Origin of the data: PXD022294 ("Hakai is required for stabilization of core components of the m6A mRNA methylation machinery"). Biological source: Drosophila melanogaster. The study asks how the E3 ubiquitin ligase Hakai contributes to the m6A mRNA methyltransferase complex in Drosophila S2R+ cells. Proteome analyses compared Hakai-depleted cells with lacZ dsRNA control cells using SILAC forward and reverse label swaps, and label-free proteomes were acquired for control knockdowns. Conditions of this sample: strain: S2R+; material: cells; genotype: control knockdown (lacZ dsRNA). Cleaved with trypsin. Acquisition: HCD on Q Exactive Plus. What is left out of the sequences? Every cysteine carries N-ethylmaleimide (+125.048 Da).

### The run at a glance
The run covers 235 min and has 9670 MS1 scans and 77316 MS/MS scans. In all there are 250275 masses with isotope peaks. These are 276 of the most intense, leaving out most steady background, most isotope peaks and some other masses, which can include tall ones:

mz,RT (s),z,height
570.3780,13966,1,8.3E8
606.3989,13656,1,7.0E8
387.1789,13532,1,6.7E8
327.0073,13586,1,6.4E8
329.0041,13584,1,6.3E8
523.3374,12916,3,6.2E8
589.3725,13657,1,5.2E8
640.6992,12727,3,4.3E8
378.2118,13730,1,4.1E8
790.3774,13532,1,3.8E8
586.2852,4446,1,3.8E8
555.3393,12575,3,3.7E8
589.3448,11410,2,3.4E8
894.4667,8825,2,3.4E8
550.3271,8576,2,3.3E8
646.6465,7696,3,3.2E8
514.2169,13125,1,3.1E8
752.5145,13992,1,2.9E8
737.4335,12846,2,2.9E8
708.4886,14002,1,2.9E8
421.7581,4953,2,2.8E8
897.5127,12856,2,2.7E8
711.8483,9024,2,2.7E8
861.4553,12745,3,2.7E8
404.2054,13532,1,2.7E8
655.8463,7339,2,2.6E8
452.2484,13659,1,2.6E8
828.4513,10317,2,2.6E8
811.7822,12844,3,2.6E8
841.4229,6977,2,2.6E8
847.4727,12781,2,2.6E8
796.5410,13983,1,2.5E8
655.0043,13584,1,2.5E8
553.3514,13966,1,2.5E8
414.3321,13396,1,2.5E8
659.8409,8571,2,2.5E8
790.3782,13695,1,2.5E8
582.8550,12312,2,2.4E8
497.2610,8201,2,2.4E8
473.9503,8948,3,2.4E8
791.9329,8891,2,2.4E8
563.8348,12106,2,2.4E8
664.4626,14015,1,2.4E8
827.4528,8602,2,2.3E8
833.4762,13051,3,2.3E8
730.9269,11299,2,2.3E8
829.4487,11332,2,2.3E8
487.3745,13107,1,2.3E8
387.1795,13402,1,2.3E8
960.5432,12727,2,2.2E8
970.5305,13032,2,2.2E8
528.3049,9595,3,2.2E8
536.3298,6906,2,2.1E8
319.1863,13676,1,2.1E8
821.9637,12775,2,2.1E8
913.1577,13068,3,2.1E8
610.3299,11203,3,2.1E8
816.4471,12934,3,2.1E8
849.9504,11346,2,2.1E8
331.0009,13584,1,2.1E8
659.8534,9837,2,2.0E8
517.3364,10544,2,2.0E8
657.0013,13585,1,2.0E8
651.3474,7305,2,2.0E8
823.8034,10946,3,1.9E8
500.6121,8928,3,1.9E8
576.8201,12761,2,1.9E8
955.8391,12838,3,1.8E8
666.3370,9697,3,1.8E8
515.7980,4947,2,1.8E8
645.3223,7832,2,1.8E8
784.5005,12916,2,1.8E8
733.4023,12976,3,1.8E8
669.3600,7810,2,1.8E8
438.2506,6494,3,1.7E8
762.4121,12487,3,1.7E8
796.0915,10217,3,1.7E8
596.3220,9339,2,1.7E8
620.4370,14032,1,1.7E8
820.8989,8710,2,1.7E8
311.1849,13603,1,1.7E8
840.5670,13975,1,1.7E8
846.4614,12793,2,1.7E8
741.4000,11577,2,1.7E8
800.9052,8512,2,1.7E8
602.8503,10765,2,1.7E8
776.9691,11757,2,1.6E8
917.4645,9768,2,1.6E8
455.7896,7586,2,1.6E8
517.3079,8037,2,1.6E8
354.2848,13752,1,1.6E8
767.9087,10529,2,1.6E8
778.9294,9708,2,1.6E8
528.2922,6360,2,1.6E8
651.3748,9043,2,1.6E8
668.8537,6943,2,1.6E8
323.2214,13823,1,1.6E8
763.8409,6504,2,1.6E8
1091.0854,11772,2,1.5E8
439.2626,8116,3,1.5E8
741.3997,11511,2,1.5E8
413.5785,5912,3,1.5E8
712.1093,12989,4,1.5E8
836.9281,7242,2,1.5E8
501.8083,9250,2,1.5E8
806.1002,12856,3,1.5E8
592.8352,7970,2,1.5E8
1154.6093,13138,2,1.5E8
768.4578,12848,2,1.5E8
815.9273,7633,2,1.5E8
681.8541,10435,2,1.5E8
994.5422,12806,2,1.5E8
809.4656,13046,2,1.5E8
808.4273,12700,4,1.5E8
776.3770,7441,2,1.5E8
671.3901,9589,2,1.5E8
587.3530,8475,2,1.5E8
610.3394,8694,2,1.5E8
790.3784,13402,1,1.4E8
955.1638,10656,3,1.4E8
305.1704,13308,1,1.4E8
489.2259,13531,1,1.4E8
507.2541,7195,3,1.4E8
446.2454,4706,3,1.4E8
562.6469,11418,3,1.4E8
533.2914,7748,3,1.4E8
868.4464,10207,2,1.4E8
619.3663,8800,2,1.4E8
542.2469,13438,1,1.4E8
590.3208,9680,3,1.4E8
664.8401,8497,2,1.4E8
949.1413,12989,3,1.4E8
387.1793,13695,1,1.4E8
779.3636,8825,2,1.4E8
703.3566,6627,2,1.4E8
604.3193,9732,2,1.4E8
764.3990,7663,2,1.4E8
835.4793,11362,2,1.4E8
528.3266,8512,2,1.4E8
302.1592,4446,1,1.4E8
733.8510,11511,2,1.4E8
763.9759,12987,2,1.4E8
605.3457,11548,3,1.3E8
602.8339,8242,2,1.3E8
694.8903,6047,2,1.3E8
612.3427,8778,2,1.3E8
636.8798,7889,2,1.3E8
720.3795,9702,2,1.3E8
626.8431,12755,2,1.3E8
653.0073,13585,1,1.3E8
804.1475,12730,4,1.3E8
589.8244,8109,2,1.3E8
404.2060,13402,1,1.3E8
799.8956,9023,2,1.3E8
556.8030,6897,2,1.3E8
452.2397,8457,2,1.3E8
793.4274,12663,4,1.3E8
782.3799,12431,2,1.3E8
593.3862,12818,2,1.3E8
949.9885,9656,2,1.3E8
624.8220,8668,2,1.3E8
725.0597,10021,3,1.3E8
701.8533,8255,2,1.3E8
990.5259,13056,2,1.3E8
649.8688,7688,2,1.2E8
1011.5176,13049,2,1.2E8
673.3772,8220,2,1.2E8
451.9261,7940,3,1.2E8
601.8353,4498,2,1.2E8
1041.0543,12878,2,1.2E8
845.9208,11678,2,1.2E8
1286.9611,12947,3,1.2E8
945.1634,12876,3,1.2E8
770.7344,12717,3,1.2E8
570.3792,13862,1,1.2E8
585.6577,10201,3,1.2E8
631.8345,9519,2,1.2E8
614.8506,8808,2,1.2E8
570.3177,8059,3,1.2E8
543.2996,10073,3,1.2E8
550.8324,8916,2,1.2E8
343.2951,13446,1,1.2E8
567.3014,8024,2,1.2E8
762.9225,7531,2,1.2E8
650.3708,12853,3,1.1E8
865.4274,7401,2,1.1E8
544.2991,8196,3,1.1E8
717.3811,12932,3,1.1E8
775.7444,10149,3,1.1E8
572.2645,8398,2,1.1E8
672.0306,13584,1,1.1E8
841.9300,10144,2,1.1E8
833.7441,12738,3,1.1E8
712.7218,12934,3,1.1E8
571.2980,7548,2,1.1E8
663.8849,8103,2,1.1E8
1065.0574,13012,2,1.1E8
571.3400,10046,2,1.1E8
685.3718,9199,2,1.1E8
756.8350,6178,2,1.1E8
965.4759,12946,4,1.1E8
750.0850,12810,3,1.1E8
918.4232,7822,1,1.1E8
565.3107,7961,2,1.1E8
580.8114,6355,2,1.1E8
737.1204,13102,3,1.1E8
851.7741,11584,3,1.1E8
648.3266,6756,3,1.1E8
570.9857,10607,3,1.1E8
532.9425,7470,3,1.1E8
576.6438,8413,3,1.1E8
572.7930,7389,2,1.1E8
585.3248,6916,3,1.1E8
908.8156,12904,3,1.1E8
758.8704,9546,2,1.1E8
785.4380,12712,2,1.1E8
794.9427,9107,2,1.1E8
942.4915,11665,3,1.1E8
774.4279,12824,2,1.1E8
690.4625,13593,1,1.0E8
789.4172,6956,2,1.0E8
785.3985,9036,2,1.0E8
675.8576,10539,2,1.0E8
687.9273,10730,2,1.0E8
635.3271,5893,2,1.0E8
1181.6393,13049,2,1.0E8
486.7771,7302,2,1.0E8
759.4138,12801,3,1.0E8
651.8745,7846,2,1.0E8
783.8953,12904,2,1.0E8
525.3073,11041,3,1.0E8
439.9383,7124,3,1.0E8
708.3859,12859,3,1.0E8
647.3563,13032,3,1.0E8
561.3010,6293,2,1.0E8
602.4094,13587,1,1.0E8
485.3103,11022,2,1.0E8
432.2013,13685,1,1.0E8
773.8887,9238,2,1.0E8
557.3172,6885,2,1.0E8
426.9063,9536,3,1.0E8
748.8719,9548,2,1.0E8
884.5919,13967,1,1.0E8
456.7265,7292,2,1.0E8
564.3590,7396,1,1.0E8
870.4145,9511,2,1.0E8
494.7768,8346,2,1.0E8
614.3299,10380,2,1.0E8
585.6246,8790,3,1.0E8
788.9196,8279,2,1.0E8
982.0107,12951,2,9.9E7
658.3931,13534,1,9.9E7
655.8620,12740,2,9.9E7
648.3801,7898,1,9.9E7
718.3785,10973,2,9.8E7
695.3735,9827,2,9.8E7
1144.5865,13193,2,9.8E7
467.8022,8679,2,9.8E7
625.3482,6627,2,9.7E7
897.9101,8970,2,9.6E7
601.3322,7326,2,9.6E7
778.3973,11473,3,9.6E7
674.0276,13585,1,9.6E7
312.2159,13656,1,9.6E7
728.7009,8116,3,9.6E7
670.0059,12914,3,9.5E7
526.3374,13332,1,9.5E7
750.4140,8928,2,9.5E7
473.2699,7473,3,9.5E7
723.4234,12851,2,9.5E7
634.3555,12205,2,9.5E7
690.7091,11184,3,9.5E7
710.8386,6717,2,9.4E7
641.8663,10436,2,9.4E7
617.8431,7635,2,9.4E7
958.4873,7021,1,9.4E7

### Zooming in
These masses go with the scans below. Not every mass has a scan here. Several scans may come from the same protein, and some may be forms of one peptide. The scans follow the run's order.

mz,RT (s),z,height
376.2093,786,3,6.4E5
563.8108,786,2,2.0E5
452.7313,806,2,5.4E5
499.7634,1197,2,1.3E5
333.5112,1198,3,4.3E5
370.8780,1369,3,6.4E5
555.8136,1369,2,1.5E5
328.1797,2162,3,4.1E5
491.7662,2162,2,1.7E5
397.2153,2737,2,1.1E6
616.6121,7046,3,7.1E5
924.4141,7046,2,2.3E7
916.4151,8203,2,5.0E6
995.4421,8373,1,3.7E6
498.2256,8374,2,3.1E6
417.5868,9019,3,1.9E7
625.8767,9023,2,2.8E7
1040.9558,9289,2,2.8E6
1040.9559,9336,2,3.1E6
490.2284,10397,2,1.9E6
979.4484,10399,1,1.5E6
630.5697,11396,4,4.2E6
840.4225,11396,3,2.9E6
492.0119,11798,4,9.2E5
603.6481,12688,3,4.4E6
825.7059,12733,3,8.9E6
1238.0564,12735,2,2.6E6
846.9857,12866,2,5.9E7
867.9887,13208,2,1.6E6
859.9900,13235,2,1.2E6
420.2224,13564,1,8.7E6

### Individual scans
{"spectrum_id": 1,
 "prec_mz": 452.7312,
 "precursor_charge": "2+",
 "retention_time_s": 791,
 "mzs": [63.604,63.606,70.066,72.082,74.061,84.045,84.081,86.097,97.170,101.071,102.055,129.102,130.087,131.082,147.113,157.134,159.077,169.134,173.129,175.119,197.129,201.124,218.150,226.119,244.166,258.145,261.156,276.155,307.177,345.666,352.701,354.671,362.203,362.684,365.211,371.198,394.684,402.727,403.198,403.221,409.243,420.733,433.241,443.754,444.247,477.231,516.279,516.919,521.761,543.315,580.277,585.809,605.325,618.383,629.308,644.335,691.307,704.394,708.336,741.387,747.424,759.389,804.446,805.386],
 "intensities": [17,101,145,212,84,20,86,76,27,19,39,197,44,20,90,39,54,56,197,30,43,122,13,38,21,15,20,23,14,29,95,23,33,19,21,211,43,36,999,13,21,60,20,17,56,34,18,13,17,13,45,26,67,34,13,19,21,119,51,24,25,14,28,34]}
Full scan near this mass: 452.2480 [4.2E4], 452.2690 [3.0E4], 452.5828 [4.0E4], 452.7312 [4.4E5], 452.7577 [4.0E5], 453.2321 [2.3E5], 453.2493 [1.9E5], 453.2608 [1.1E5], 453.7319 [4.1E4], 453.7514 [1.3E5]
Peptide call: VPQM(+15.99)ATGGK, near certain
Fragment assignments:
ion	m/z
y8^2+	403.20
Imm-V	72.08
y8-64^2+	371.20
y1-18	129.10
Imm-P	70.07
y1	147.11
Imm-K-17	84.08
Imm-T	74.06
precursor-64^2+	420.73
a2	169.13
int(TG)	159.08
y7	708.34
y6	580.28
y1-17	130.09
y8-17^2+	394.68
b2	197.13
int(PQ)	226.12
y8	805.39
y4	362.20
y7-18^2+	345.67
y8-64	741.39
y7^2+	354.67
y7-17	691.31
y3	261.16
int(TG-28)	131.08
Imm-Q-17	84.05
y5	433.24
Imm-Q	101.07
y7-64	644.34
y6-64	516.28
b3-18	307.18
Likely interfering peptide: SLVKDQSK, charge 2, m/z 452.76; its peaks: b2 201.12, y4 477.23, b5 543.32, y5 605.33, y6 704.39

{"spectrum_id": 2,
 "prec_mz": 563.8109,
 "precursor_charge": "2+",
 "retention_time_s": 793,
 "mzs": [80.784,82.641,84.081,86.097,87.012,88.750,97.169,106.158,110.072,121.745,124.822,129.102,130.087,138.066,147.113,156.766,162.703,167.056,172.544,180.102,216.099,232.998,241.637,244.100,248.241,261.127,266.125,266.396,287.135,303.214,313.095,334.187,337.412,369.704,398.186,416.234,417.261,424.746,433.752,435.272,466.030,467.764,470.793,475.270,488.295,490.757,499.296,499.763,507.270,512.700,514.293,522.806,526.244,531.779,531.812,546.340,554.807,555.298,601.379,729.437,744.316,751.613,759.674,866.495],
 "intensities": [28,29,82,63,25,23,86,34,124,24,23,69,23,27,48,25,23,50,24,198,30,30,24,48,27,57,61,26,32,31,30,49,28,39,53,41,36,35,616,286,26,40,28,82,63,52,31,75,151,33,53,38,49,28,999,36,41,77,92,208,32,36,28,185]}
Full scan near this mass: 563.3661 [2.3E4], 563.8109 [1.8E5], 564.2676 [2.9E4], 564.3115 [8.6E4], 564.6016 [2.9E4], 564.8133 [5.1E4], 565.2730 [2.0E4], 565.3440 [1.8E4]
Peptide call: LM(+15.99)HQLANRK, near certain
Fragment assignments:
ion	m/z
precursor-64^2+	531.81
y7^2+	433.75
y6	729.44
y7	866.50
y8^2+	507.27
Imm-H	110.07
y5	601.38
Imm-K-17	84.08
y8-64^2+	475.27
precursor-17^2+	555.30
y1-18	129.10
Imm-L/I	86.10
y4	488.30
b2	261.13
b3	398.19
b8^2+	490.76
b3-64	334.19
b4	526.24
y1	147.11
precursor-18^2+	554.81
y3	417.26
y2	303.21
y1-17	130.09

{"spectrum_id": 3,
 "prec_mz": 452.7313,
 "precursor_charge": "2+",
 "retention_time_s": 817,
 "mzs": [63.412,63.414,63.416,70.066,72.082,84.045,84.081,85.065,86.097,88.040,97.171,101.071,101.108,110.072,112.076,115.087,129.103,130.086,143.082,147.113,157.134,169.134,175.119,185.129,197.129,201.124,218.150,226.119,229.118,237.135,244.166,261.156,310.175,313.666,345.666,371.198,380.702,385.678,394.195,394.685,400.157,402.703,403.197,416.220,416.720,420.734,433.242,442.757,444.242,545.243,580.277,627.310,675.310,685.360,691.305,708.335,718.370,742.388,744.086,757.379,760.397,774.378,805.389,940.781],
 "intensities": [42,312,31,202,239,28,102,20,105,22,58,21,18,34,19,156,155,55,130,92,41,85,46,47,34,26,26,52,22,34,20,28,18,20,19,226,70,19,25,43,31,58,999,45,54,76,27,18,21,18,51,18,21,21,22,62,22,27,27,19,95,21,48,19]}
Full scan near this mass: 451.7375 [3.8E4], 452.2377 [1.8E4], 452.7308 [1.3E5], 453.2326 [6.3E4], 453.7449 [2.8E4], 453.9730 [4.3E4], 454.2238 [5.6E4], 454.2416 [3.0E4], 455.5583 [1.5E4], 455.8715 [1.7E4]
The same precursor as scan 1 and at about the same time. The peaks in common include that scan's b2, y1, y3, y5, y6, y7, y8 and y8^2+.
Peptide call: VPQM(+15.99)ATGGK, near certain
Fragment assignments:
ion	m/z
y8^2+	403.20
Imm-V	72.08
y8-64^2+	371.20
Imm-P	70.07
y1-18	129.10
Imm-K-17	84.08
y1	147.11
a2	169.13
precursor-64^2+	420.73
y7	708.34
y1-17	130.09
int(PQ)	226.12
y6	580.28
y8	805.39
y8-17^2+	394.69
b2	197.13
y3	261.16
Imm-Q-17	84.05
y5	433.24
y8-18^2+	394.20
y7-17	691.31
Imm-Q	101.07
y7-18^2+	345.67
int(PQM(+15.99)AT)	545.24
Imm-K	101.11

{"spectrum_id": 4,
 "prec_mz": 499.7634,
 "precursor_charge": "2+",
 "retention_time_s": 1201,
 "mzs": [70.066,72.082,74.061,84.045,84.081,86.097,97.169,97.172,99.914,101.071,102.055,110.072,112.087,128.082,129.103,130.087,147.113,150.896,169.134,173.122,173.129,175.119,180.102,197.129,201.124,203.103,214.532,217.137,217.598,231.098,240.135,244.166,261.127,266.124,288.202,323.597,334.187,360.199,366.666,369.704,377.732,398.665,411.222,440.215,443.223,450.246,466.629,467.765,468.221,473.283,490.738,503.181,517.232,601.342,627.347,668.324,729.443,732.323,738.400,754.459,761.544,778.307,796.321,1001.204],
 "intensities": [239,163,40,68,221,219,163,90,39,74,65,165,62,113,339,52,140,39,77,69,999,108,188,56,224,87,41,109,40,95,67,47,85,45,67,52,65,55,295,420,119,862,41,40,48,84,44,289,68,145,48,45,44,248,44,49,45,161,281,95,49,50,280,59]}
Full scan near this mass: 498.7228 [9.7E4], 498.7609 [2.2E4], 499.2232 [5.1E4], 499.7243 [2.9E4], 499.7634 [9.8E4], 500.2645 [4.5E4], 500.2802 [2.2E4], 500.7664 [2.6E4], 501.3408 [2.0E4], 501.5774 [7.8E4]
Against scan 2, the neutral mass is about 128.09 Da lighter. Shared peaks include that scan's b2. Shifted by that mass: that scan's y2 to 175.12 (y1 here), y4 to 360.20 (y3 here), y5 to 473.28 (y4 here), y6 to 601.34 (y5 here), y7 to 738.40 (y6 here).
Peptide call: LM(+15.99)HQLANR, near certain
Fragment assignments:
ion	m/z
y6^2+	369.70
precursor-64^2+	467.77
y6	738.40
y5	601.34
Imm-L/I	86.10
Imm-H	110.07
y4	473.28
y1	175.12
b2	261.13
int(HQLA)	450.25
Imm-Q	101.07
Imm-Q-17	84.05
b3-64	334.19
Imm-R-17	112.09
b2-64	197.13
y3	360.20
y7^2+	443.22
y7-64^2+	411.22

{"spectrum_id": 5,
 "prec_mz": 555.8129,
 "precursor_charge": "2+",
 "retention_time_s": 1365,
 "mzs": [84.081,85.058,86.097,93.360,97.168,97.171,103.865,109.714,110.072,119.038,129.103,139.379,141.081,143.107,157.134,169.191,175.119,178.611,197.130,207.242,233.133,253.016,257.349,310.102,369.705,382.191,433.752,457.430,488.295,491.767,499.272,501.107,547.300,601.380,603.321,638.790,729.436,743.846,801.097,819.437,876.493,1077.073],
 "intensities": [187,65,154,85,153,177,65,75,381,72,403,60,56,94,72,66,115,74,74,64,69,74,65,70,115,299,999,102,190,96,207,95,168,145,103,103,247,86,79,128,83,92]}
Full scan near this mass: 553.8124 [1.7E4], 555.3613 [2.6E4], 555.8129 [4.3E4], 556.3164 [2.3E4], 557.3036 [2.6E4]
Against scan 2, the neutral mass is about 16.00 Da lighter. The peaks in common include scan 2's y4, y5, y6 and y7^2+. Shifted by that mass, divided by the ion's charge: scan 2's b3 to 382.19, y8^2+ to 499.27.
Peptide call: LMHQLANRK, near certain
Fragment assignments:
ion	m/z
y7^2+	433.75
y1-18	129.10
Imm-H	110.07
b3	382.19
y6	729.44
y8^2+	499.27
y4	488.30
Imm-K-17	84.08
precursor-17^2+	547.30
Imm-L/I	86.10
y5	601.38

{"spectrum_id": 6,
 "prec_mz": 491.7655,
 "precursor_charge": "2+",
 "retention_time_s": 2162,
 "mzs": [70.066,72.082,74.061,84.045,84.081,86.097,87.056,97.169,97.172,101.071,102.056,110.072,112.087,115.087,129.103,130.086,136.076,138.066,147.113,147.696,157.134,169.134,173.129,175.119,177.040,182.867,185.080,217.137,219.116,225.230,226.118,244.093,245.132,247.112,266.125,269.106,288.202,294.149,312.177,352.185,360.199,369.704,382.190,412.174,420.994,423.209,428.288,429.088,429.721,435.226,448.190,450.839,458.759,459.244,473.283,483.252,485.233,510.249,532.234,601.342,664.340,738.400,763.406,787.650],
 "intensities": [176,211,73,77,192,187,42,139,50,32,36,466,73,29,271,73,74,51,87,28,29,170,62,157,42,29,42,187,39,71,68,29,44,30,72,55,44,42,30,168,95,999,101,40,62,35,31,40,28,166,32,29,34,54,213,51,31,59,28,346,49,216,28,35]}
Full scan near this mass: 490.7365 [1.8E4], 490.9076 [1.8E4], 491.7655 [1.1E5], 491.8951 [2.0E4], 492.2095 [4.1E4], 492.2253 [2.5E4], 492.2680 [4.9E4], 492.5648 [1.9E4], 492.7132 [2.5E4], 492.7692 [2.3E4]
Against scan 4, the neutral mass is about 16.00 Da lighter. The peaks in common include that scan's y1, y3, y4, y5, y6 and y6^2+. Moved by the same mass, divided by the ion's charge: scan 4's b2 to 245.13, y7^2+ to 435.23.
Peptide call: LMHQLANR, near certain
Fragment assignments:
ion	m/z
y6^2+	369.70
Imm-H	110.07
y5	601.34
y6	738.40
y4	473.28
a2	217.14
Imm-L/I	86.10
y7^2+	435.23
y1	175.12
b3	382.19
y3	360.20
Imm-Q-17	84.05
Imm-R-17	112.09
int(HQ)	266.13
b4	510.25
int(MH)	269.11
precursor-17^2+	483.25
b2	245.13
Imm-N	87.06
Imm-Q	101.07
b4-17^2+	247.11

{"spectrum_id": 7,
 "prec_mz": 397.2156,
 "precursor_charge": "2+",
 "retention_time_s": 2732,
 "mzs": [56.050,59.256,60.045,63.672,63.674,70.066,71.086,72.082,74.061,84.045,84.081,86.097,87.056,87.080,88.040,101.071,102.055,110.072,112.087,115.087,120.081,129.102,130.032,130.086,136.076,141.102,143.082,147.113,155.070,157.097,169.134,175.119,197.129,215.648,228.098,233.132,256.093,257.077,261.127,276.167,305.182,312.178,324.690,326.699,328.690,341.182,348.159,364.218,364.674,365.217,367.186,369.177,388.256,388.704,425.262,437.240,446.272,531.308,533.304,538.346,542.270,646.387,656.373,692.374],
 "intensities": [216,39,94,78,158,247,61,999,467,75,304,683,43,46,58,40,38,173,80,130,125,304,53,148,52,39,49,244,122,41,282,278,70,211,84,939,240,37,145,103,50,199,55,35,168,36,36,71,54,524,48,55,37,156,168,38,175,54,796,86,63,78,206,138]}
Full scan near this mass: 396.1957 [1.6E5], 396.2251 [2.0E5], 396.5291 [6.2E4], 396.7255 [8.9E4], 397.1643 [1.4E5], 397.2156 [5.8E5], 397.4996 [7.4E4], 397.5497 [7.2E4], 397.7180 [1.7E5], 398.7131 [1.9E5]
Peptide call: M(+15.99)ISGLTR, near certain
Fragment assignments:
ion	m/z
a2	233.13
y5	533.30
Imm-L/I	86.10
precursor-64^2+	365.22
Imm-T	74.06
y1	175.12
y4	446.27
precursor-17^2+	388.70
b2	261.13
y2	276.17
Imm-S	60.05
Imm-R-17	112.09
y6	646.39
b2-64	197.13
b4-64	341.18
b3	348.16

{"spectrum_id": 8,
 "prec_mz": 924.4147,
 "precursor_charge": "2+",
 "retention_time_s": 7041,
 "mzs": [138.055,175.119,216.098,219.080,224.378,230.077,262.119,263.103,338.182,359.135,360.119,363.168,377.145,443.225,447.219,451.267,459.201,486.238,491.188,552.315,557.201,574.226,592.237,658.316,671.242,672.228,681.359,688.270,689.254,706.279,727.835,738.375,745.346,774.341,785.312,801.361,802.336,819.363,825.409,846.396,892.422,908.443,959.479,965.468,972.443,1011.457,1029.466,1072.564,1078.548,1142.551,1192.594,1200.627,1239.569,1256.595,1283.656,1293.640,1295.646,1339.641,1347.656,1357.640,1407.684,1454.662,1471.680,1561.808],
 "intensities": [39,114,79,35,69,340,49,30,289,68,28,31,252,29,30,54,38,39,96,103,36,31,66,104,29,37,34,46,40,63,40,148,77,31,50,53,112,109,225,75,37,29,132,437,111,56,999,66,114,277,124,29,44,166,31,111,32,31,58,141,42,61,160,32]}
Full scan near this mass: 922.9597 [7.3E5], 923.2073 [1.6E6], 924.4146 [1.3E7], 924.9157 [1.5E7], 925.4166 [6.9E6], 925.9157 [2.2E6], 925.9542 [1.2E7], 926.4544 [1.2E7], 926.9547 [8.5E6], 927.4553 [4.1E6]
Peptide call: NDFNTNIGM(+15.99)SGETIYR, near certain
Fragment assignments:
ion	m/z
y9	1029.47
y9-64	965.47
b2	230.08
y2	338.18
y10	1142.55
b3	377.15
y7	825.41
y11	1256.60
y13	1471.68
y6	738.38
y12	1357.64
y11-64	1192.59
y1	175.12
y10-64	1078.55
b7-17	802.34
y8	972.44
y12-64	1293.64
b7	819.36
y4	552.32
b4	491.19
int(NT)	216.10
b3-18	359.14
b5	592.24
b6	706.28
y13-17	1454.66
y9-18	1011.46
y3	451.27
int(FN)	262.12
b6-18	688.27
y11-17	1239.57
y13-64	1407.68
y13-17^2+	727.84
b6-17	689.25
y5	681.36
b5-18	574.23
int(FNT)	363.17
y12-18	1339.64
int(DF)	263.10
int(NTNI)	443.23
y8-64	908.44
b3-17	360.12

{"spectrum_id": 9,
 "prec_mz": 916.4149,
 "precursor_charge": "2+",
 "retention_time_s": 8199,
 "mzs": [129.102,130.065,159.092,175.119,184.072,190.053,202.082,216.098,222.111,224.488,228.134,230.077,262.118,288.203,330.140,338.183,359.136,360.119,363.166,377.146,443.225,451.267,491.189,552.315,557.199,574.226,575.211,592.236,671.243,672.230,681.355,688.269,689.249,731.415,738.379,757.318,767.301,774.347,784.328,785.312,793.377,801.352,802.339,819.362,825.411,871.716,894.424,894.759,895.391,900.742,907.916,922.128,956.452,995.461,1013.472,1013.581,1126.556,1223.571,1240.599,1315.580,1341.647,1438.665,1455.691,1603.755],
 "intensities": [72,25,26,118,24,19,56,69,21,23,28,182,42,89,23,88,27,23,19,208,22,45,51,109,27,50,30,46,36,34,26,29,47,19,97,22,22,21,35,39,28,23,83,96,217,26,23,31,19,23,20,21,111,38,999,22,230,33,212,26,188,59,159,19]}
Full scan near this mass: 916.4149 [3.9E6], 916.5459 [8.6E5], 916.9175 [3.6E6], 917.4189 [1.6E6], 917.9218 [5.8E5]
Relative to scan 8, the neutral mass is about 16.00 Da lighter. Shared peaks include scan 8's b7, y1, y2, y3, y4, y5, y6 and y7. Moved by the same mass: that scan's y8 to 956.45, y9 to 1013.47, y10 to 1126.56, y11 to 1240.60, y12 to 1341.65.
Peptide call: NDFNTNIGMSGETIYR, near certain
Fragment assignments:
ion	m/z
y9	1013.47
y10	1126.56
y7	825.41
y11	1240.60
b3	377.15
y12	1341.65
b2	230.08
y13	1455.69
y1	175.12
y8	956.45
y4	552.32
y6	738.38
b7	819.36
y2	338.18
b7-17	802.34
int(NT)	216.10
y13-17	1438.67
a2	202.08
b4	491.19
b5-18	574.23
b6-17	689.25
b5	592.24
y3	451.27
int(FN)	262.12
y9-18	995.46
y11-17	1223.57
b5-17	575.21
b6-18	688.27
y14-17^2+	793.38
int(NI)	228.13
b3-18	359.14
y5	681.36
b7-18	801.35
int(NTN)	330.14
b3-17	360.12
int(NTNI)	443.23
int(FNT)	363.17

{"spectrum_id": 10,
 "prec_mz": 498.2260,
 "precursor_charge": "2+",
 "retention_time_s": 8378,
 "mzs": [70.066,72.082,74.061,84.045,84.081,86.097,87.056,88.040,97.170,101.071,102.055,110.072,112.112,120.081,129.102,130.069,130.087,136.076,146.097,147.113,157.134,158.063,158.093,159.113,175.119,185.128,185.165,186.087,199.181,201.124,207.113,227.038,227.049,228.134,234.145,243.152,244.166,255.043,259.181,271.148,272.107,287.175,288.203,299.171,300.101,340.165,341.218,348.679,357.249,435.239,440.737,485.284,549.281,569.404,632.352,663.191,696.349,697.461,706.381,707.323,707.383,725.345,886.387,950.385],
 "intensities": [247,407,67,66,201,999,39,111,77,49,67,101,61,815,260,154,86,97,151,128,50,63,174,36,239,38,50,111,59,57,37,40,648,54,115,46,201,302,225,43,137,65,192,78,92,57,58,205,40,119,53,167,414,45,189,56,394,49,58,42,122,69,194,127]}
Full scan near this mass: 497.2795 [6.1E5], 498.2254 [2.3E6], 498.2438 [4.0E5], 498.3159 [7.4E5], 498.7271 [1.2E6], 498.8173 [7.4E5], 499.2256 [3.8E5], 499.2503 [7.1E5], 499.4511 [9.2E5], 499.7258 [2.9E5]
Peptide call: CAFNM(+15.99)LR, near certain
Fragment assignments:
ion	m/z
Imm-L/I	86.10
Imm-F	120.08
y4	549.28
y5	696.35
y1	175.12
y5^2+	348.68
y2	288.20
y5-64	632.35
y1-17	158.09
y4-64	485.28
a2	272.11
y3	435.24
b2	300.10
y5-17^2+	340.17
Imm-N	87.06
Likely interfering peptide: NALQVLIPK, charge 2, m/z 498.32; its peaks: y1 147.11, b2 186.09, y2 244.17, b3 299.17, y3 357.25, y5 569.40, y6 697.46

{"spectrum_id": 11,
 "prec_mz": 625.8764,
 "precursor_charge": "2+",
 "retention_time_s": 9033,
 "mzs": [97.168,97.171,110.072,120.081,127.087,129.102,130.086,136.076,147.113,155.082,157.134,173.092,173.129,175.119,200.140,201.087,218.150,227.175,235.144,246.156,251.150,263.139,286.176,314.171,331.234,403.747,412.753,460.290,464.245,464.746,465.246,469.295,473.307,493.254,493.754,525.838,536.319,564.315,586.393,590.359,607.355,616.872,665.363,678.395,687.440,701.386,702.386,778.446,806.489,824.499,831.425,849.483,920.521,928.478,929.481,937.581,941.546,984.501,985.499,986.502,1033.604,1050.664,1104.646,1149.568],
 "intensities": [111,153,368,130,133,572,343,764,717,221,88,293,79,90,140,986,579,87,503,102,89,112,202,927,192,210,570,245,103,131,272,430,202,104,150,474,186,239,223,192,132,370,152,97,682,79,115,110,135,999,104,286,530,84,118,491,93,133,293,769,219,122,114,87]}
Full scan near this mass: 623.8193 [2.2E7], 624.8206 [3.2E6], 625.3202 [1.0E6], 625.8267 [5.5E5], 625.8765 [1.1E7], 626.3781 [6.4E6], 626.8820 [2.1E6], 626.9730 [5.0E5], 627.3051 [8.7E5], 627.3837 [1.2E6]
Peptide call: AEILHTLAALAK, near certain
Fragment assignments:
ion	m/z
y8	824.50
b2	201.09
b3	314.17
y1	147.11
y7	687.44
y2	218.15
y1-18	129.10
y8^2+	412.75
b9	920.52
y9	937.58
y10^2+	525.84
y9^2+	469.30
precursor-18^2+	616.87
Imm-H	110.07
y1-17	130.09
a2	173.09
b8	849.48
y9-18^2+	460.29
b5	564.32
y6	586.39
b10	1033.60
y8-18^2+	403.75
y5	473.31
a3	286.18
y11^2+	590.36
y3	331.23
a5	536.32
b6	665.36
y2-18	200.14
y8-18	806.49
y10	1050.66
b11	1104.65
b7	778.45
int(LH)	251.15
int(IL)	227.18

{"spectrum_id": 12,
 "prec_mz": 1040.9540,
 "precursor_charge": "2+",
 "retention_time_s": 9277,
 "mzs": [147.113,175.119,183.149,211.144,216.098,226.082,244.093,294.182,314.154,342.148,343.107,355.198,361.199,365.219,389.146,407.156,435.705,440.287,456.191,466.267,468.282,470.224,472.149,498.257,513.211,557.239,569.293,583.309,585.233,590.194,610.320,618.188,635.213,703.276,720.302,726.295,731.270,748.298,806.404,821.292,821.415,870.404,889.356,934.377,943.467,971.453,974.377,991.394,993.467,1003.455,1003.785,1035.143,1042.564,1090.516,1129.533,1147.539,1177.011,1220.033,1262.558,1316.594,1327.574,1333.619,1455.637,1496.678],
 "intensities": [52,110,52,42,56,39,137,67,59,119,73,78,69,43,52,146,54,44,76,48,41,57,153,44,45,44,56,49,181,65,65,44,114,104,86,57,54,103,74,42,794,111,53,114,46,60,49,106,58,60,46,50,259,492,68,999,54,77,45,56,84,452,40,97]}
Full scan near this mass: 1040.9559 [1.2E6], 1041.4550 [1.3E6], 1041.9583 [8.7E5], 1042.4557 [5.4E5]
Peptide call: LCNEYWGPGDPNGSTAFK, near certain
Fragment assignments:
ion	m/z
y12	1147.54
y8	821.42
y11	1090.52
y13	1333.62
b4	585.23
int(CNE)	472.15
int(NEY)	407.16
int(NE)	244.09
b2	342.15
b6	934.38
int(CNEY)	635.21
b7	991.39
b5	748.30
y14	1496.68
a5	720.30
b3	456.19
int(CN)	343.11
y12-18	1129.53
y2	294.18
y6	610.32
a2	314.15
y10	993.47
y13-17	1316.59
int(NE-28)	216.10
b5-17	731.27
int(NEY-18)	389.15
y1	147.11
b7-17	974.38
y4	466.27
a4	557.24
y3	365.22
int(NE-18)	226.08

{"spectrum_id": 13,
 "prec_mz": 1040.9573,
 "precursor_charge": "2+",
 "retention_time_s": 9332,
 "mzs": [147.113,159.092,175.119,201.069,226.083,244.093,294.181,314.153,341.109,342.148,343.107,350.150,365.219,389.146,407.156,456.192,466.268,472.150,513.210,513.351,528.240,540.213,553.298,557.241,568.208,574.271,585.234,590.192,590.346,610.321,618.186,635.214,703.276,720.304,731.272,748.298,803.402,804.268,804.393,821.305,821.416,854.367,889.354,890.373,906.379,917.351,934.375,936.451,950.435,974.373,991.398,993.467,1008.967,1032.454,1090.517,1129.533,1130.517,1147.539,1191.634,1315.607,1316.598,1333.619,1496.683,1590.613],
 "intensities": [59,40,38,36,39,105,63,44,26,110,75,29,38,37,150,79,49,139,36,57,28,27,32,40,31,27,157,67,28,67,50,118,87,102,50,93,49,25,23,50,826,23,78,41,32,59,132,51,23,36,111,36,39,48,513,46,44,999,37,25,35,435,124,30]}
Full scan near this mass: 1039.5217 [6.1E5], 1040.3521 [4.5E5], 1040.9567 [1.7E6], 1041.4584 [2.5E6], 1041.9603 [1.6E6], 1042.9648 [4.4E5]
The same precursor as scan 12. Shared peaks include scan 12's y4, y6, y8, y10, y11, y12, y13 and y14.
Peptide call: LCNEYWGPGDPNGSTAFK, near certain
Fragment assignments:
ion	m/z
y12	1147.54
y8	821.42
y11	1090.52
y13	1333.62
b4	585.23
int(NEY)	407.16
int(CNE)	472.15
b6	934.38
y14	1496.68
int(CNEY)	635.21
b7	991.40
b2	342.15
int(NE)	244.09
a5	720.30
b5	748.30
b3	456.19
int(CN)	343.11
y6	610.32
y2	294.18
y1	147.11
b6-17	917.35
y9	936.45
b5-17	731.27
y4	466.27
y8-18	803.40
precursor-17^2+	1032.45
y12-18	1129.53
a2	314.15
y12-17	1130.52
a4	557.24
Imm-W	159.09
int(NE-18)	226.08
y3	365.22
int(NEY-18)	389.15
b7-17	974.37
y10	993.47
y13-17	1316.60
a6	906.38
y5	553.30
b4-17	568.21
int(YW)	350.15
int(PNGSTA)	528.24
y12^2+	574.27
y13-18	1315.61
y8-17	804.39

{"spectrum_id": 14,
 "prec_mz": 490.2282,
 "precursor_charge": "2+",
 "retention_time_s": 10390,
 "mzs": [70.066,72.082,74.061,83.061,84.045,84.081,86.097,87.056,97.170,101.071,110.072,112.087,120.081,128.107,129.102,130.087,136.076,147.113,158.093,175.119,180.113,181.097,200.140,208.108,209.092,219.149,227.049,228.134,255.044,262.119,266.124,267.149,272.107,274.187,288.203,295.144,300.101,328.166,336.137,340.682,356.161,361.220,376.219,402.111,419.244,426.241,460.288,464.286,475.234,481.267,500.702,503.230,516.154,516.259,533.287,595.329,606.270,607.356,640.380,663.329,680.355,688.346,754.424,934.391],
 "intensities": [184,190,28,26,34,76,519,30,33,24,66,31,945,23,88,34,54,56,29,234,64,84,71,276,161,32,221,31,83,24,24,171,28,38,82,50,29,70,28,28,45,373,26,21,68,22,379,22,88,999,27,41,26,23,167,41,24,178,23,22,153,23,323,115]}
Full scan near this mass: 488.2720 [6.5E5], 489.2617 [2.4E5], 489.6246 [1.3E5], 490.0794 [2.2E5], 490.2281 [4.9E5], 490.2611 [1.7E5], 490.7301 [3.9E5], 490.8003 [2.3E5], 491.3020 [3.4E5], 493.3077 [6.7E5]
Relative to scan 10, this peptide measures about 16.00 Da lighter. Recurring here: scan 10's b2, y1 and y2. Moved by the same mass, divided by the ion's charge: that scan's y3 to 419.24, y4 to 533.29, y5 to 680.36, y5^2+ to 340.68.
Peptide call: CAFNMLR, near certain
Fragment assignments:
ion	m/z
Imm-F	120.08
Imm-L/I	86.10
y1	175.12
y4^2+	267.15
y4	533.29
y5	680.36
y2	288.20
y3	419.24
Imm-R-17	112.09
Imm-N	87.06
y1-17	158.09
b2	300.10
a2	272.11
y5^2+	340.68
y4-17	516.26
y5-17	663.33

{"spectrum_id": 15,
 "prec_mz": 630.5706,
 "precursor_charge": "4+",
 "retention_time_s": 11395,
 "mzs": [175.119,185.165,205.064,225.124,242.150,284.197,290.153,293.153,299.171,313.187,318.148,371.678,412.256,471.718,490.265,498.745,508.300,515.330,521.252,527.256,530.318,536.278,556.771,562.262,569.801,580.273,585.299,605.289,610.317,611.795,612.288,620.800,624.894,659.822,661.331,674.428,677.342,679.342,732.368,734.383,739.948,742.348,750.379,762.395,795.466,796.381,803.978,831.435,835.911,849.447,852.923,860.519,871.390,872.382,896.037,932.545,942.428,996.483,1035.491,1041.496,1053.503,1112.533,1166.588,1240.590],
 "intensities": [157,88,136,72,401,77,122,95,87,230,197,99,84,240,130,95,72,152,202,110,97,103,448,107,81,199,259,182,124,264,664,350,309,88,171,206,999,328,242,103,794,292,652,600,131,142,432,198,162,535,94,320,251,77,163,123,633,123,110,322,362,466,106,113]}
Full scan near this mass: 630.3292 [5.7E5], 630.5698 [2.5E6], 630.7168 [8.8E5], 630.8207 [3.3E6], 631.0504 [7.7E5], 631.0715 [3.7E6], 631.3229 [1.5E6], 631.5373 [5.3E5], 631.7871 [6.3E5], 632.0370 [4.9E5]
Peptide call: EAEHLVAVM(+15.99)GIIQAVAEHDEVSR, near certain
Fragment assignments:
ion	m/z
y12^2+	677.34
y11-17^2+	612.29
b7	750.38
y8	942.43
y14^2+	762.40
b8	849.45
y10	1112.53
y10^2+	556.77
int(IQ)	242.15
b10	1053.50
y11^2+	620.80
b6	679.34
y9	1041.50
y6	742.35
y11-18^2+	611.80
y7	871.39
b7-18	732.37
y8^2+	471.72
int(IQA)	313.19
y9^2+	521.25
b5	580.27
b8-18	831.44
int(AVM(+15.99))	318.15
y5	605.29
b6-18	661.33
y15^2+	835.91
y1	175.12
int(M(+15.99)G)	205.06
y4	490.27
b9	996.48
y11	1240.59
b10^2+	527.26
b10-18	1035.49
b5-18	562.26
b11	1166.59
y6^2+	371.68
b9^2+	498.75
int(QAV)	299.17
int(GIIQ)	412.26
int(LVA)	284.20

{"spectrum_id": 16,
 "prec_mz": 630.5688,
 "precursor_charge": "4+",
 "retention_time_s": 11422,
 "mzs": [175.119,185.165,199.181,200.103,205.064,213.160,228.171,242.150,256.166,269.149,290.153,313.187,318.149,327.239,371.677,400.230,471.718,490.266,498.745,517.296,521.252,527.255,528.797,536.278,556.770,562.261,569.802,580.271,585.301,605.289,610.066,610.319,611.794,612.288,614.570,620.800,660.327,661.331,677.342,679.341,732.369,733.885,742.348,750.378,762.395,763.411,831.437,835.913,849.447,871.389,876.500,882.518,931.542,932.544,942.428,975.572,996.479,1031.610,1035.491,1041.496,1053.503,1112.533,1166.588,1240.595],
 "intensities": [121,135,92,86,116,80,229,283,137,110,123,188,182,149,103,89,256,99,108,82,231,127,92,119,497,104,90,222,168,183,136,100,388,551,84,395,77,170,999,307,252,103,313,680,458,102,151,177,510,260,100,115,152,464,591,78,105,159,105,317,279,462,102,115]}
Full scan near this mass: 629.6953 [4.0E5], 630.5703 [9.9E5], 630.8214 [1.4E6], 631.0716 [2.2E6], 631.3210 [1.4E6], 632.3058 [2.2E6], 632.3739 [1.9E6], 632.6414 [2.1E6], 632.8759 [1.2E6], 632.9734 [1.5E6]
The same precursor as scan 15 and at about the same time. Shared peaks include scan 15's y9^2+, y10, y10^2+, y11, y11^2+, y12^2+, y14^2+ and y15^2+.
Peptide call: EAEHLVAVM(+15.99)GIIQAVAEHDEVSR, near certain
Fragment assignments:
ion	m/z
y12^2+	677.34
b7	750.38
y8	942.43
y11-17^2+	612.29
b8	849.45
y10^2+	556.77
y10	1112.53
y14^2+	762.40
y11^2+	620.80
y11-18^2+	611.79
y9	1041.50
y6	742.35
b6	679.34
int(IQ)	242.15
b10	1053.50
y7	871.39
y8^2+	471.72
b7-18	732.37
y9^2+	521.25
b5	580.27
int(IQA)	313.19
y5	605.29
int(AVM(+15.99))	318.15
y15^2+	835.91
b6-18	661.33
b8-18	831.44
int(LV-28)	185.17
b10^2+	527.26
y1	175.12
int(M(+15.99)G)	205.06
y11	1240.60
b9^2+	498.75
b9	996.48
b10-18	1035.49
b5-18	562.26
y13^2+	733.89
y6^2+	371.68
b11	1166.59
y4	490.27
int(QA)	200.10
precursor-64^4+	614.57
int(LV)	213.16

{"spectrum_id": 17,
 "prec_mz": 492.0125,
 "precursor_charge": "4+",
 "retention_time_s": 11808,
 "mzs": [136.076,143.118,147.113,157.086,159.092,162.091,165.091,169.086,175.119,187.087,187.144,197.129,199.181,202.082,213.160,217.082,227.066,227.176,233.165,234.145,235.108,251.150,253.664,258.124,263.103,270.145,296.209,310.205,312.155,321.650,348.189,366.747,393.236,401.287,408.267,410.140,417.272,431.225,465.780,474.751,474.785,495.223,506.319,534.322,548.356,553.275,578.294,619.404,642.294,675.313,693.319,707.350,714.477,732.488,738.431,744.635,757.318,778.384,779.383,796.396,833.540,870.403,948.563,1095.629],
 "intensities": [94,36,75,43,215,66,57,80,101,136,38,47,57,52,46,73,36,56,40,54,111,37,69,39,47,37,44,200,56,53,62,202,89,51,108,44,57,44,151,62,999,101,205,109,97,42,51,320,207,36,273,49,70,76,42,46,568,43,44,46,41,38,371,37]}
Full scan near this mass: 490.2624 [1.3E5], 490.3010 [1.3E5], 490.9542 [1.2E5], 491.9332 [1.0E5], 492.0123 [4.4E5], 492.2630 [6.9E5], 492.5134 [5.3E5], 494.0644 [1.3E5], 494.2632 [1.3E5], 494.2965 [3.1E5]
Peptide call: RVHLLITDFIDFM(+15.99)NSK, near certain
Fragment assignments:
ion	m/z
b8^2+	474.79
y6	757.32
b8	948.56
b5	619.40
y6-64	693.32
y5	642.29
b4	506.32
b6^2+	366.75
b5^2+	310.21
b8-18^2+	465.78
int(DF-28)	235.11
b7-18^2+	408.27
y4	495.22
b3	393.24
b6	732.49
y1	147.11
int(TD)	217.08
b6-18	714.48
b4^2+	253.66
y3	348.19
b7^2+	417.27
int(LL-28)	199.18
int(LL)	227.18
y2	234.15
y5^2+	321.65
int(NS)	202.08
y5-64	578.29
int(DF)	263.10
y4-64	431.23
int(DFM(+15.99))	410.14
y13-17^2+	778.38
b7	833.54
y7	870.40
int(HL)	251.15
b9	1095.63

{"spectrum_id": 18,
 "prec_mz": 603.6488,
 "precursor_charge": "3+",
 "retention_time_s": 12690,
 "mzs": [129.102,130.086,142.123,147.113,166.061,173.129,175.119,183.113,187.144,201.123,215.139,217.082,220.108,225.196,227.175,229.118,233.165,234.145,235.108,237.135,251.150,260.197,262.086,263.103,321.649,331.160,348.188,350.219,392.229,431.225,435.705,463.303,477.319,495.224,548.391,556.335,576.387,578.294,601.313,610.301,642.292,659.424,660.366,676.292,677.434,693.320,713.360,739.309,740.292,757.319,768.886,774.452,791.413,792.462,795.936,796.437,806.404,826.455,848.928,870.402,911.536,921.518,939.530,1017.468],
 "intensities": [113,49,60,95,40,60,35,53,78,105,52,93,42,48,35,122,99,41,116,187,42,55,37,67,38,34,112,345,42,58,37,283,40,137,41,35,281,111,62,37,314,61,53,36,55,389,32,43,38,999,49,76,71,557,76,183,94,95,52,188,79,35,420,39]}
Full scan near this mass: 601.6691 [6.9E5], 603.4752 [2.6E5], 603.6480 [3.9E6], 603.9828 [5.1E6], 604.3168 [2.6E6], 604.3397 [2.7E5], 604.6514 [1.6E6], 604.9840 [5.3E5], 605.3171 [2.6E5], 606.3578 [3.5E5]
Compared with scan 17, this peptide measures about 156.10 Da lighter. Recurring here: scan 17's y1, y2, y3, y4, y5, y5^2+, y6 and y7. Moved by the same mass: scan 17's b3 to 237.14 (b2 here), b4 to 350.22 (b3 here), b5 to 463.30 (b4 here), b6 to 576.39 (b5 here), b7 to 677.43 (b6 here).
Peptide call: VHLLITDFIDFM(+15.99)NSK, near certain
Fragment assignments:
ion	m/z
y6	757.32
b7	792.46
b8	939.53
y6-64	693.32
b3	350.22
y5	642.29
b4	463.30
b5	576.39
y7	870.40
b2	237.14
y4	495.22
int(ID)	229.12
int(DF-28)	235.11
y1-18	129.10
y3	348.19
y5-64	578.29
int(ID-28)	201.12
y1	147.11
y7-64	806.40
int(TD)	217.08
a8	911.54
int(IT-28)	187.14
b7-18	774.45
int(DF)	263.10
b6-18	659.42
y4-64	431.23
b6	677.43
int(IT)	215.14
y1-17	130.09
y6-18	739.31
int(HL)	251.15
y2	234.15
a5	548.39
int(HLLI)	477.32
y8	1017.47
y6-17	740.29
y5^2+	321.65
int(M(+15.99)N)	262.09
y7^2+	435.71
int(LL)	227.18
b8-18	921.52
y3-17	331.16

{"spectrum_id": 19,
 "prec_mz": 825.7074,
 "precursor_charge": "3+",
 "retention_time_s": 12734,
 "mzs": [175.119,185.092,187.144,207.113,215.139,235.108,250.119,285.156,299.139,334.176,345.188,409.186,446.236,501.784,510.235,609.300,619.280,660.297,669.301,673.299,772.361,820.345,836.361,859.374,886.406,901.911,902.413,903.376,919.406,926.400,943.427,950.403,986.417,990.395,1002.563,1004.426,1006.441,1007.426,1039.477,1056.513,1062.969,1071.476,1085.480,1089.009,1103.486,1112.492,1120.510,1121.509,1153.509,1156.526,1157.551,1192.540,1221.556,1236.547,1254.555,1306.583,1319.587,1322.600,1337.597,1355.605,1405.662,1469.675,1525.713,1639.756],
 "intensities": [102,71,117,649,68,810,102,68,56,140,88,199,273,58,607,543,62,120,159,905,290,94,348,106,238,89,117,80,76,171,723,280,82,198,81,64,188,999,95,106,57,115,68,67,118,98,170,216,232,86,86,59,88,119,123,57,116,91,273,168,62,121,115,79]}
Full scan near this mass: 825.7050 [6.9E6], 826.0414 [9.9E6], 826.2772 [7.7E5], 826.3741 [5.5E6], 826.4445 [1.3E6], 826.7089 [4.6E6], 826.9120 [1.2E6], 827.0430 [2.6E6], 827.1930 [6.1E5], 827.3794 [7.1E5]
Peptide call: YAVSWDHFFTTLGNYYTSM(+15.99)R, near certain
Fragment assignments:
ion	m/z
y8	1007.43
y5	673.30
b2	235.11
y8-64	943.43
a2	207.11
y4	510.24
y5-64	609.30
y6	836.36
y6-64	772.36
y7	950.40
y4-64	446.24
b11-18	1337.60
y7-64	886.41
b9	1153.51
y9 isotope	1121.51
y3	409.19
y8-17	990.40
b8	1006.44
y15-17^2+	926.40
y9	1120.51
b11	1355.61
b11-18^2+	669.30
b3	334.18
b10	1254.56
y12	1469.68
b10-18	1236.55
y9-17	1103.49
int(TL-28)	187.14
b15^2+ isotope	902.41
b13	1525.71
y17^2+	1071.48
y9-64	1056.51
b7	859.37
y1	175.12
y18-17^2+	1112.49
y17-64^2+	1039.48
y11	1322.60
b15^2+	901.91
y10	1221.56
y3-64	345.19
y19^2+	1156.53
b14	1639.76
int(TL)	215.14
int(LGN)	285.16
y17-17^2+	1062.97

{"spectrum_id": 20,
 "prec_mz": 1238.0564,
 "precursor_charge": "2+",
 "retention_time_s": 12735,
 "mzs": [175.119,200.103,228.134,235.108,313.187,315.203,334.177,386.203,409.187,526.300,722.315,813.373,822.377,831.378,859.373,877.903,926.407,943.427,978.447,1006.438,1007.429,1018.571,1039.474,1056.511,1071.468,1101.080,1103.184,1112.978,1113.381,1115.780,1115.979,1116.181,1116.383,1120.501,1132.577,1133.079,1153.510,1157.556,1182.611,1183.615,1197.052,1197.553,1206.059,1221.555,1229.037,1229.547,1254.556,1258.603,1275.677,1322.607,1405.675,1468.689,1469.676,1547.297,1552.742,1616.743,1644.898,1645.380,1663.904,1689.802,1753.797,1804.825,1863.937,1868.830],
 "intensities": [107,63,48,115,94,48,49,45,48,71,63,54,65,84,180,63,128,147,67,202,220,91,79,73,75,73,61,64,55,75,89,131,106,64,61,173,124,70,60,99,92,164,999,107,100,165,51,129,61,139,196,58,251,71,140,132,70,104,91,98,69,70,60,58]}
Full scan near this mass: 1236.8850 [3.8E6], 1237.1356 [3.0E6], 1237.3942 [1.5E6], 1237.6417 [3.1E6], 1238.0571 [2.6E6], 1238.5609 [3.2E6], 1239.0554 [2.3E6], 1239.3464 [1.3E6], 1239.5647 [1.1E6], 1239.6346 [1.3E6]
The same neutral mass as scan 19, in a different charge state and at about the same time. Recurring here: that scan's y1, y3, y8, y9, y10, y11, y12 and y17^2+.
Peptide call: YAVSWDHFFTTLGNYYTSM(+15.99)R, near certain
Fragment assignments:
ion	m/z
precursor-64^2+	1206.06
y12	1469.68
y8	1007.43
b8	1006.44
y12-64	1405.68
b7	859.37
precursor-17^2+	1229.55
y8-64	943.43
y13-64	1552.74
y11	1322.61
y13	1616.74
y11-64	1258.60
y15-17^2+	926.41
b9	1153.51
b2	235.11
y1	175.12
y10	1221.56
y14-64	1689.80
a7	831.38
y17-64^2+	1039.47
y17^2+	1071.47
y9-64	1056.51
y10-64	1157.56
y15-64	1804.83
y14	1753.80
a8	978.45
y9	1120.50
b6	722.32
b12	1468.69
y15	1868.83
b10	1254.56
b3	334.18
y3	409.19
int(TLGN)	386.20

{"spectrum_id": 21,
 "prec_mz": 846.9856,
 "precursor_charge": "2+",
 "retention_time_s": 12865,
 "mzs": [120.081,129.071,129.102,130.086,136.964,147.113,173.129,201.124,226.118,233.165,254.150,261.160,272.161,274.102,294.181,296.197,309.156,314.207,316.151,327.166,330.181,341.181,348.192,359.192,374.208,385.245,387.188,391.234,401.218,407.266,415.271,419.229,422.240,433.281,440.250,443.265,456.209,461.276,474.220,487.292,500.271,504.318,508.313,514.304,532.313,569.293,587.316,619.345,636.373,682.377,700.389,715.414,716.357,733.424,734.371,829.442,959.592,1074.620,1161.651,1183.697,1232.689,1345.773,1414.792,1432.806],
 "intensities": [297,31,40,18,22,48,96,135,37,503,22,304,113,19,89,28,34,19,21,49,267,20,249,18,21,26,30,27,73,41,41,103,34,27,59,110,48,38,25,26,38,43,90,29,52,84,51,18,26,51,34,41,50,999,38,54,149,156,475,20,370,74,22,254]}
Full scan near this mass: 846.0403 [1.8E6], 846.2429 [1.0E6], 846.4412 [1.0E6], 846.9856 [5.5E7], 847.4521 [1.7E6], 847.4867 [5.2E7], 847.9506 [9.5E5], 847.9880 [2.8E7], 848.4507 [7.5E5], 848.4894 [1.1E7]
Peptide call: FISLASDLLPQTLFK, near certain
Fragment assignments:
ion	m/z
y6	733.42
a2	233.17
y10	1161.65
y11	1232.69
b2	261.16
Imm-F	120.08
b3-18	330.18
y13	1432.81
b3	348.19
y9	1074.62
y8	959.59
int(IS)	201.12
int(SLA)	272.16
b4-18	443.27
int(IS-28)	173.13
y4	508.31
y2	294.18
y12	1345.77
int(LPQT)	440.25
b8-18	829.44
b5	532.31
int(PQTLF)	587.32
b7-18	716.36
int(PQT)	327.17
y1	147.11
a5	504.32
y3	407.27
y6-18	715.41
y1-18	129.10
b4	461.28
b7	734.37
int(PQ)	226.12
int(PQT-18)	309.16
int(LASD)	387.19
b5-18	514.30
int(ISL-18)	296.20
a4	433.28
y5	636.37
int(ISLA)	385.25
y13-18	1414.79
int(SLA-18)	254.15
int(SDL)	316.15
int(ASD)	274.10
int(ISL)	314.21
y1-17	130.09
int(SLAS)	359.19
b6	619.35

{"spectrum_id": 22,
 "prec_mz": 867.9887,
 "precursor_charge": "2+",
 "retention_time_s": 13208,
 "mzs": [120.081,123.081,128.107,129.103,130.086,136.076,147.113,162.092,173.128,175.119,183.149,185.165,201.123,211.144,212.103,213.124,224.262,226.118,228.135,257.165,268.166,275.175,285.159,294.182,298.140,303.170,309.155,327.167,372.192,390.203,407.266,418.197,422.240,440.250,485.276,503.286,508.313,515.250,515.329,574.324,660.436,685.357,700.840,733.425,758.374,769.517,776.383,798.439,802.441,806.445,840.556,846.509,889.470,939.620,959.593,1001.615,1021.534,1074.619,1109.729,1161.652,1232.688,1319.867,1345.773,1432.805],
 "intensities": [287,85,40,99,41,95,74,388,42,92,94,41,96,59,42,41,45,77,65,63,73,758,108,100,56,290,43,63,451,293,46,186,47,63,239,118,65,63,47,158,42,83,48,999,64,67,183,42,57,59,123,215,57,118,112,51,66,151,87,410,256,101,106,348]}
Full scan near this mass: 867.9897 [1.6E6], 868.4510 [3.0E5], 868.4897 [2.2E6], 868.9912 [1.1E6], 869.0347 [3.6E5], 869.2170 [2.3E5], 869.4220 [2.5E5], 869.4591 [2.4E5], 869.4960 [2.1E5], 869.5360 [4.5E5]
Against scan 21, the neutral mass is about 42.01 Da heavier. Shared peaks include scan 21's y4, y6, y8, y9, y10, y11, y12 and y13. Moved by the same mass: that scan's b2 to 303.17, b3 to 390.20, b4 to 503.29, b5 to 574.32, b7 to 776.38.
Peptide call: (+42.01)-FISLASDLLPQTLFK, likely
Fragment assignments:
ion	m/z
y6	733.43
a2	275.18
b3-18	372.19
y10	1161.65
a1	162.09
y13	1432.81
b3	390.20
b2	303.17
Imm-F	120.08
y11	1232.69
b4-18	485.28
y7	846.51
b7	776.38
b5	574.32
y9	1074.62
b4	503.29
y8	959.59
b2-18	285.16
y12	1345.77
y2	294.18
y1-18	129.10
int(IS)	201.12
int(LP-28)	183.15
int(PQ)	226.12
y1	147.11
y4	508.31
b7-18	758.37
int(PQT)	327.17
int(LPQT)	440.25
int(LP)	211.14
b8	889.47
y3	407.27
int(PQT-18)	309.16
int(IS-28)	173.13
y1-17	130.09

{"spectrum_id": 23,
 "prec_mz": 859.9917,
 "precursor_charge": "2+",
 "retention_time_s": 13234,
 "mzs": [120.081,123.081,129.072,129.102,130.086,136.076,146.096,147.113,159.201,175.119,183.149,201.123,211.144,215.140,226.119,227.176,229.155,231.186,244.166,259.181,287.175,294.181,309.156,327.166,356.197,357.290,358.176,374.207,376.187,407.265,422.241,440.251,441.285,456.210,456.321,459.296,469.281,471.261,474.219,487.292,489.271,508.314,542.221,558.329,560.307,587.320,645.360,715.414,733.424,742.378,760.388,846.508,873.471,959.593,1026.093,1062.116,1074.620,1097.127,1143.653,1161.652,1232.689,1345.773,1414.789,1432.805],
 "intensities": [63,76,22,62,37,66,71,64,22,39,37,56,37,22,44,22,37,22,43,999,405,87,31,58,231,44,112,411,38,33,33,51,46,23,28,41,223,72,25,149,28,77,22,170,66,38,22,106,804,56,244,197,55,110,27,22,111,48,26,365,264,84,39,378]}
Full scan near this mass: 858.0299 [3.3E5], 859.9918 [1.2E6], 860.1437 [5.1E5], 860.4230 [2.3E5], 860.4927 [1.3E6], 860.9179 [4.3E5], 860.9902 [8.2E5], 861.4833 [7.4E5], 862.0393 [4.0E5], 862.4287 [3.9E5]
Against scan 21, this peptide measures about 26.01 Da heavier. Shared peaks include scan 21's y4, y6, y8, y9, y10, y11, y12 and y13. Shifted by that mass: that scan's b2 to 287.18, b3 to 374.21, b4 to 487.29, b5 to 558.33, b6 to 645.36.
Peptide call: (+26.02)-FISLASDLLPQTLFK, very likely
Fragment assignments:
ion	m/z
a2	259.18
y6	733.42
b3	374.21
b2	287.18
y13	1432.81
y10	1161.65
y11	1232.69
b7	760.39
b3-18	356.20
b4-18	469.28
y7	846.51
b5	558.33
b4	487.29
y9	1074.62
y8	959.59
y6-18	715.41
y2	294.18
y12	1345.77
y4	508.31
a1	146.10
y1	147.11
Imm-F	120.08
y1-18	129.10
int(PQT)	327.17
b7-18	742.38
int(IS)	201.12
b8	873.47
int(LPQT)	440.25
int(PQ)	226.12
a4	459.30
y13-18	1414.79
int(PQTLF)	587.32
int(LP)	211.14
int(LP-28)	183.15
y1-17	130.09
y3	407.27
int(PQT-18)	309.16
b6	645.36
int(TL)	215.14
int(LL)	227.18

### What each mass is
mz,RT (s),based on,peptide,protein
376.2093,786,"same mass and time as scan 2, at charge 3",LM(+15.99)HQLANRK,Nup205
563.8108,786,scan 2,LM(+15.99)HQLANRK,Nup205
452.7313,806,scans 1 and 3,VPQM(+15.99)ATGGK,Nup205
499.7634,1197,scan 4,LM(+15.99)HQLANR,Nup205
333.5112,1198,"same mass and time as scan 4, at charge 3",LM(+15.99)HQLANR,Nup205
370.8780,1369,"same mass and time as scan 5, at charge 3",LMHQLANRK,Nup205
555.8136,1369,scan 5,LMHQLANRK,Nup205
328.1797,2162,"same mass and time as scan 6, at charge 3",LMHQLANR,Nup205
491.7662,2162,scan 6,LMHQLANR,Nup205
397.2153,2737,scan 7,M(+15.99)ISGLTR,Nup205
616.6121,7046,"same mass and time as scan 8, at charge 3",NDFNTNIGM(+15.99)SGETIYR,Nup205
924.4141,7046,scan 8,NDFNTNIGM(+15.99)SGETIYR,Nup205
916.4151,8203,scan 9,NDFNTNIGMSGETIYR,Nup205
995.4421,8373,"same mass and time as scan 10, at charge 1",CAFNM(+15.99)LR,Nup205
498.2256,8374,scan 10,CAFNM(+15.99)LR,Nup205
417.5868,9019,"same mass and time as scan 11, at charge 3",AEILHTLAALAK,Nup205
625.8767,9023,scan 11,AEILHTLAALAK,Nup205
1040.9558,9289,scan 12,LCNEYWGPGDPNGSTAFK,Nup205
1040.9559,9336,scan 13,LCNEYWGPGDPNGSTAFK,Nup205
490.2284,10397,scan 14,CAFNMLR,Nup205
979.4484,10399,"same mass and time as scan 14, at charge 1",CAFNMLR,Nup205
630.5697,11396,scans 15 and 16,EAEHLVAVM(+15.99)GIIQAVAEHDEVSR,Nup205
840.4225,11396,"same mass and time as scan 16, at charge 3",EAEHLVAVM(+15.99)GIIQAVAEHDEVSR,Nup205
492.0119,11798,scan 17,RVHLLITDFIDFM(+15.99)NSK,Nup205
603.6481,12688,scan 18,VHLLITDFIDFM(+15.99)NSK,Nup205
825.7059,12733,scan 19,YAVSWDHFFTTLGNYYTSM(+15.99)R,Nup205
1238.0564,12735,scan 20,YAVSWDHFFTTLGNYYTSM(+15.99)R,Nup205
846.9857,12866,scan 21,FISLASDLLPQTLFK,Nup205
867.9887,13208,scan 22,(+42.01)-FISLASDLLPQTLFK (uncertain),"Nup205, if the peptide is right"
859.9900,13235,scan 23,(+26.02)-FISLASDLLPQTLFK,Nup205
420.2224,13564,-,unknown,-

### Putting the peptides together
- Scans 1, 2, 3, 4, 5, 6, 7, 8, 9, 10, 11, 12, 13, 14, 15, 16, 17, 18, 19, 20, 21 and 23: 13 peptides of Nuclear pore complex protein Nup205 (Nup205, Q8IQV9). These scans cover residues 267-275, 411-426, 479-496, 507-521, 526-532, 539-590, 602-624 and 653-664 of its 2090 residues. Scan 22 may belong here too.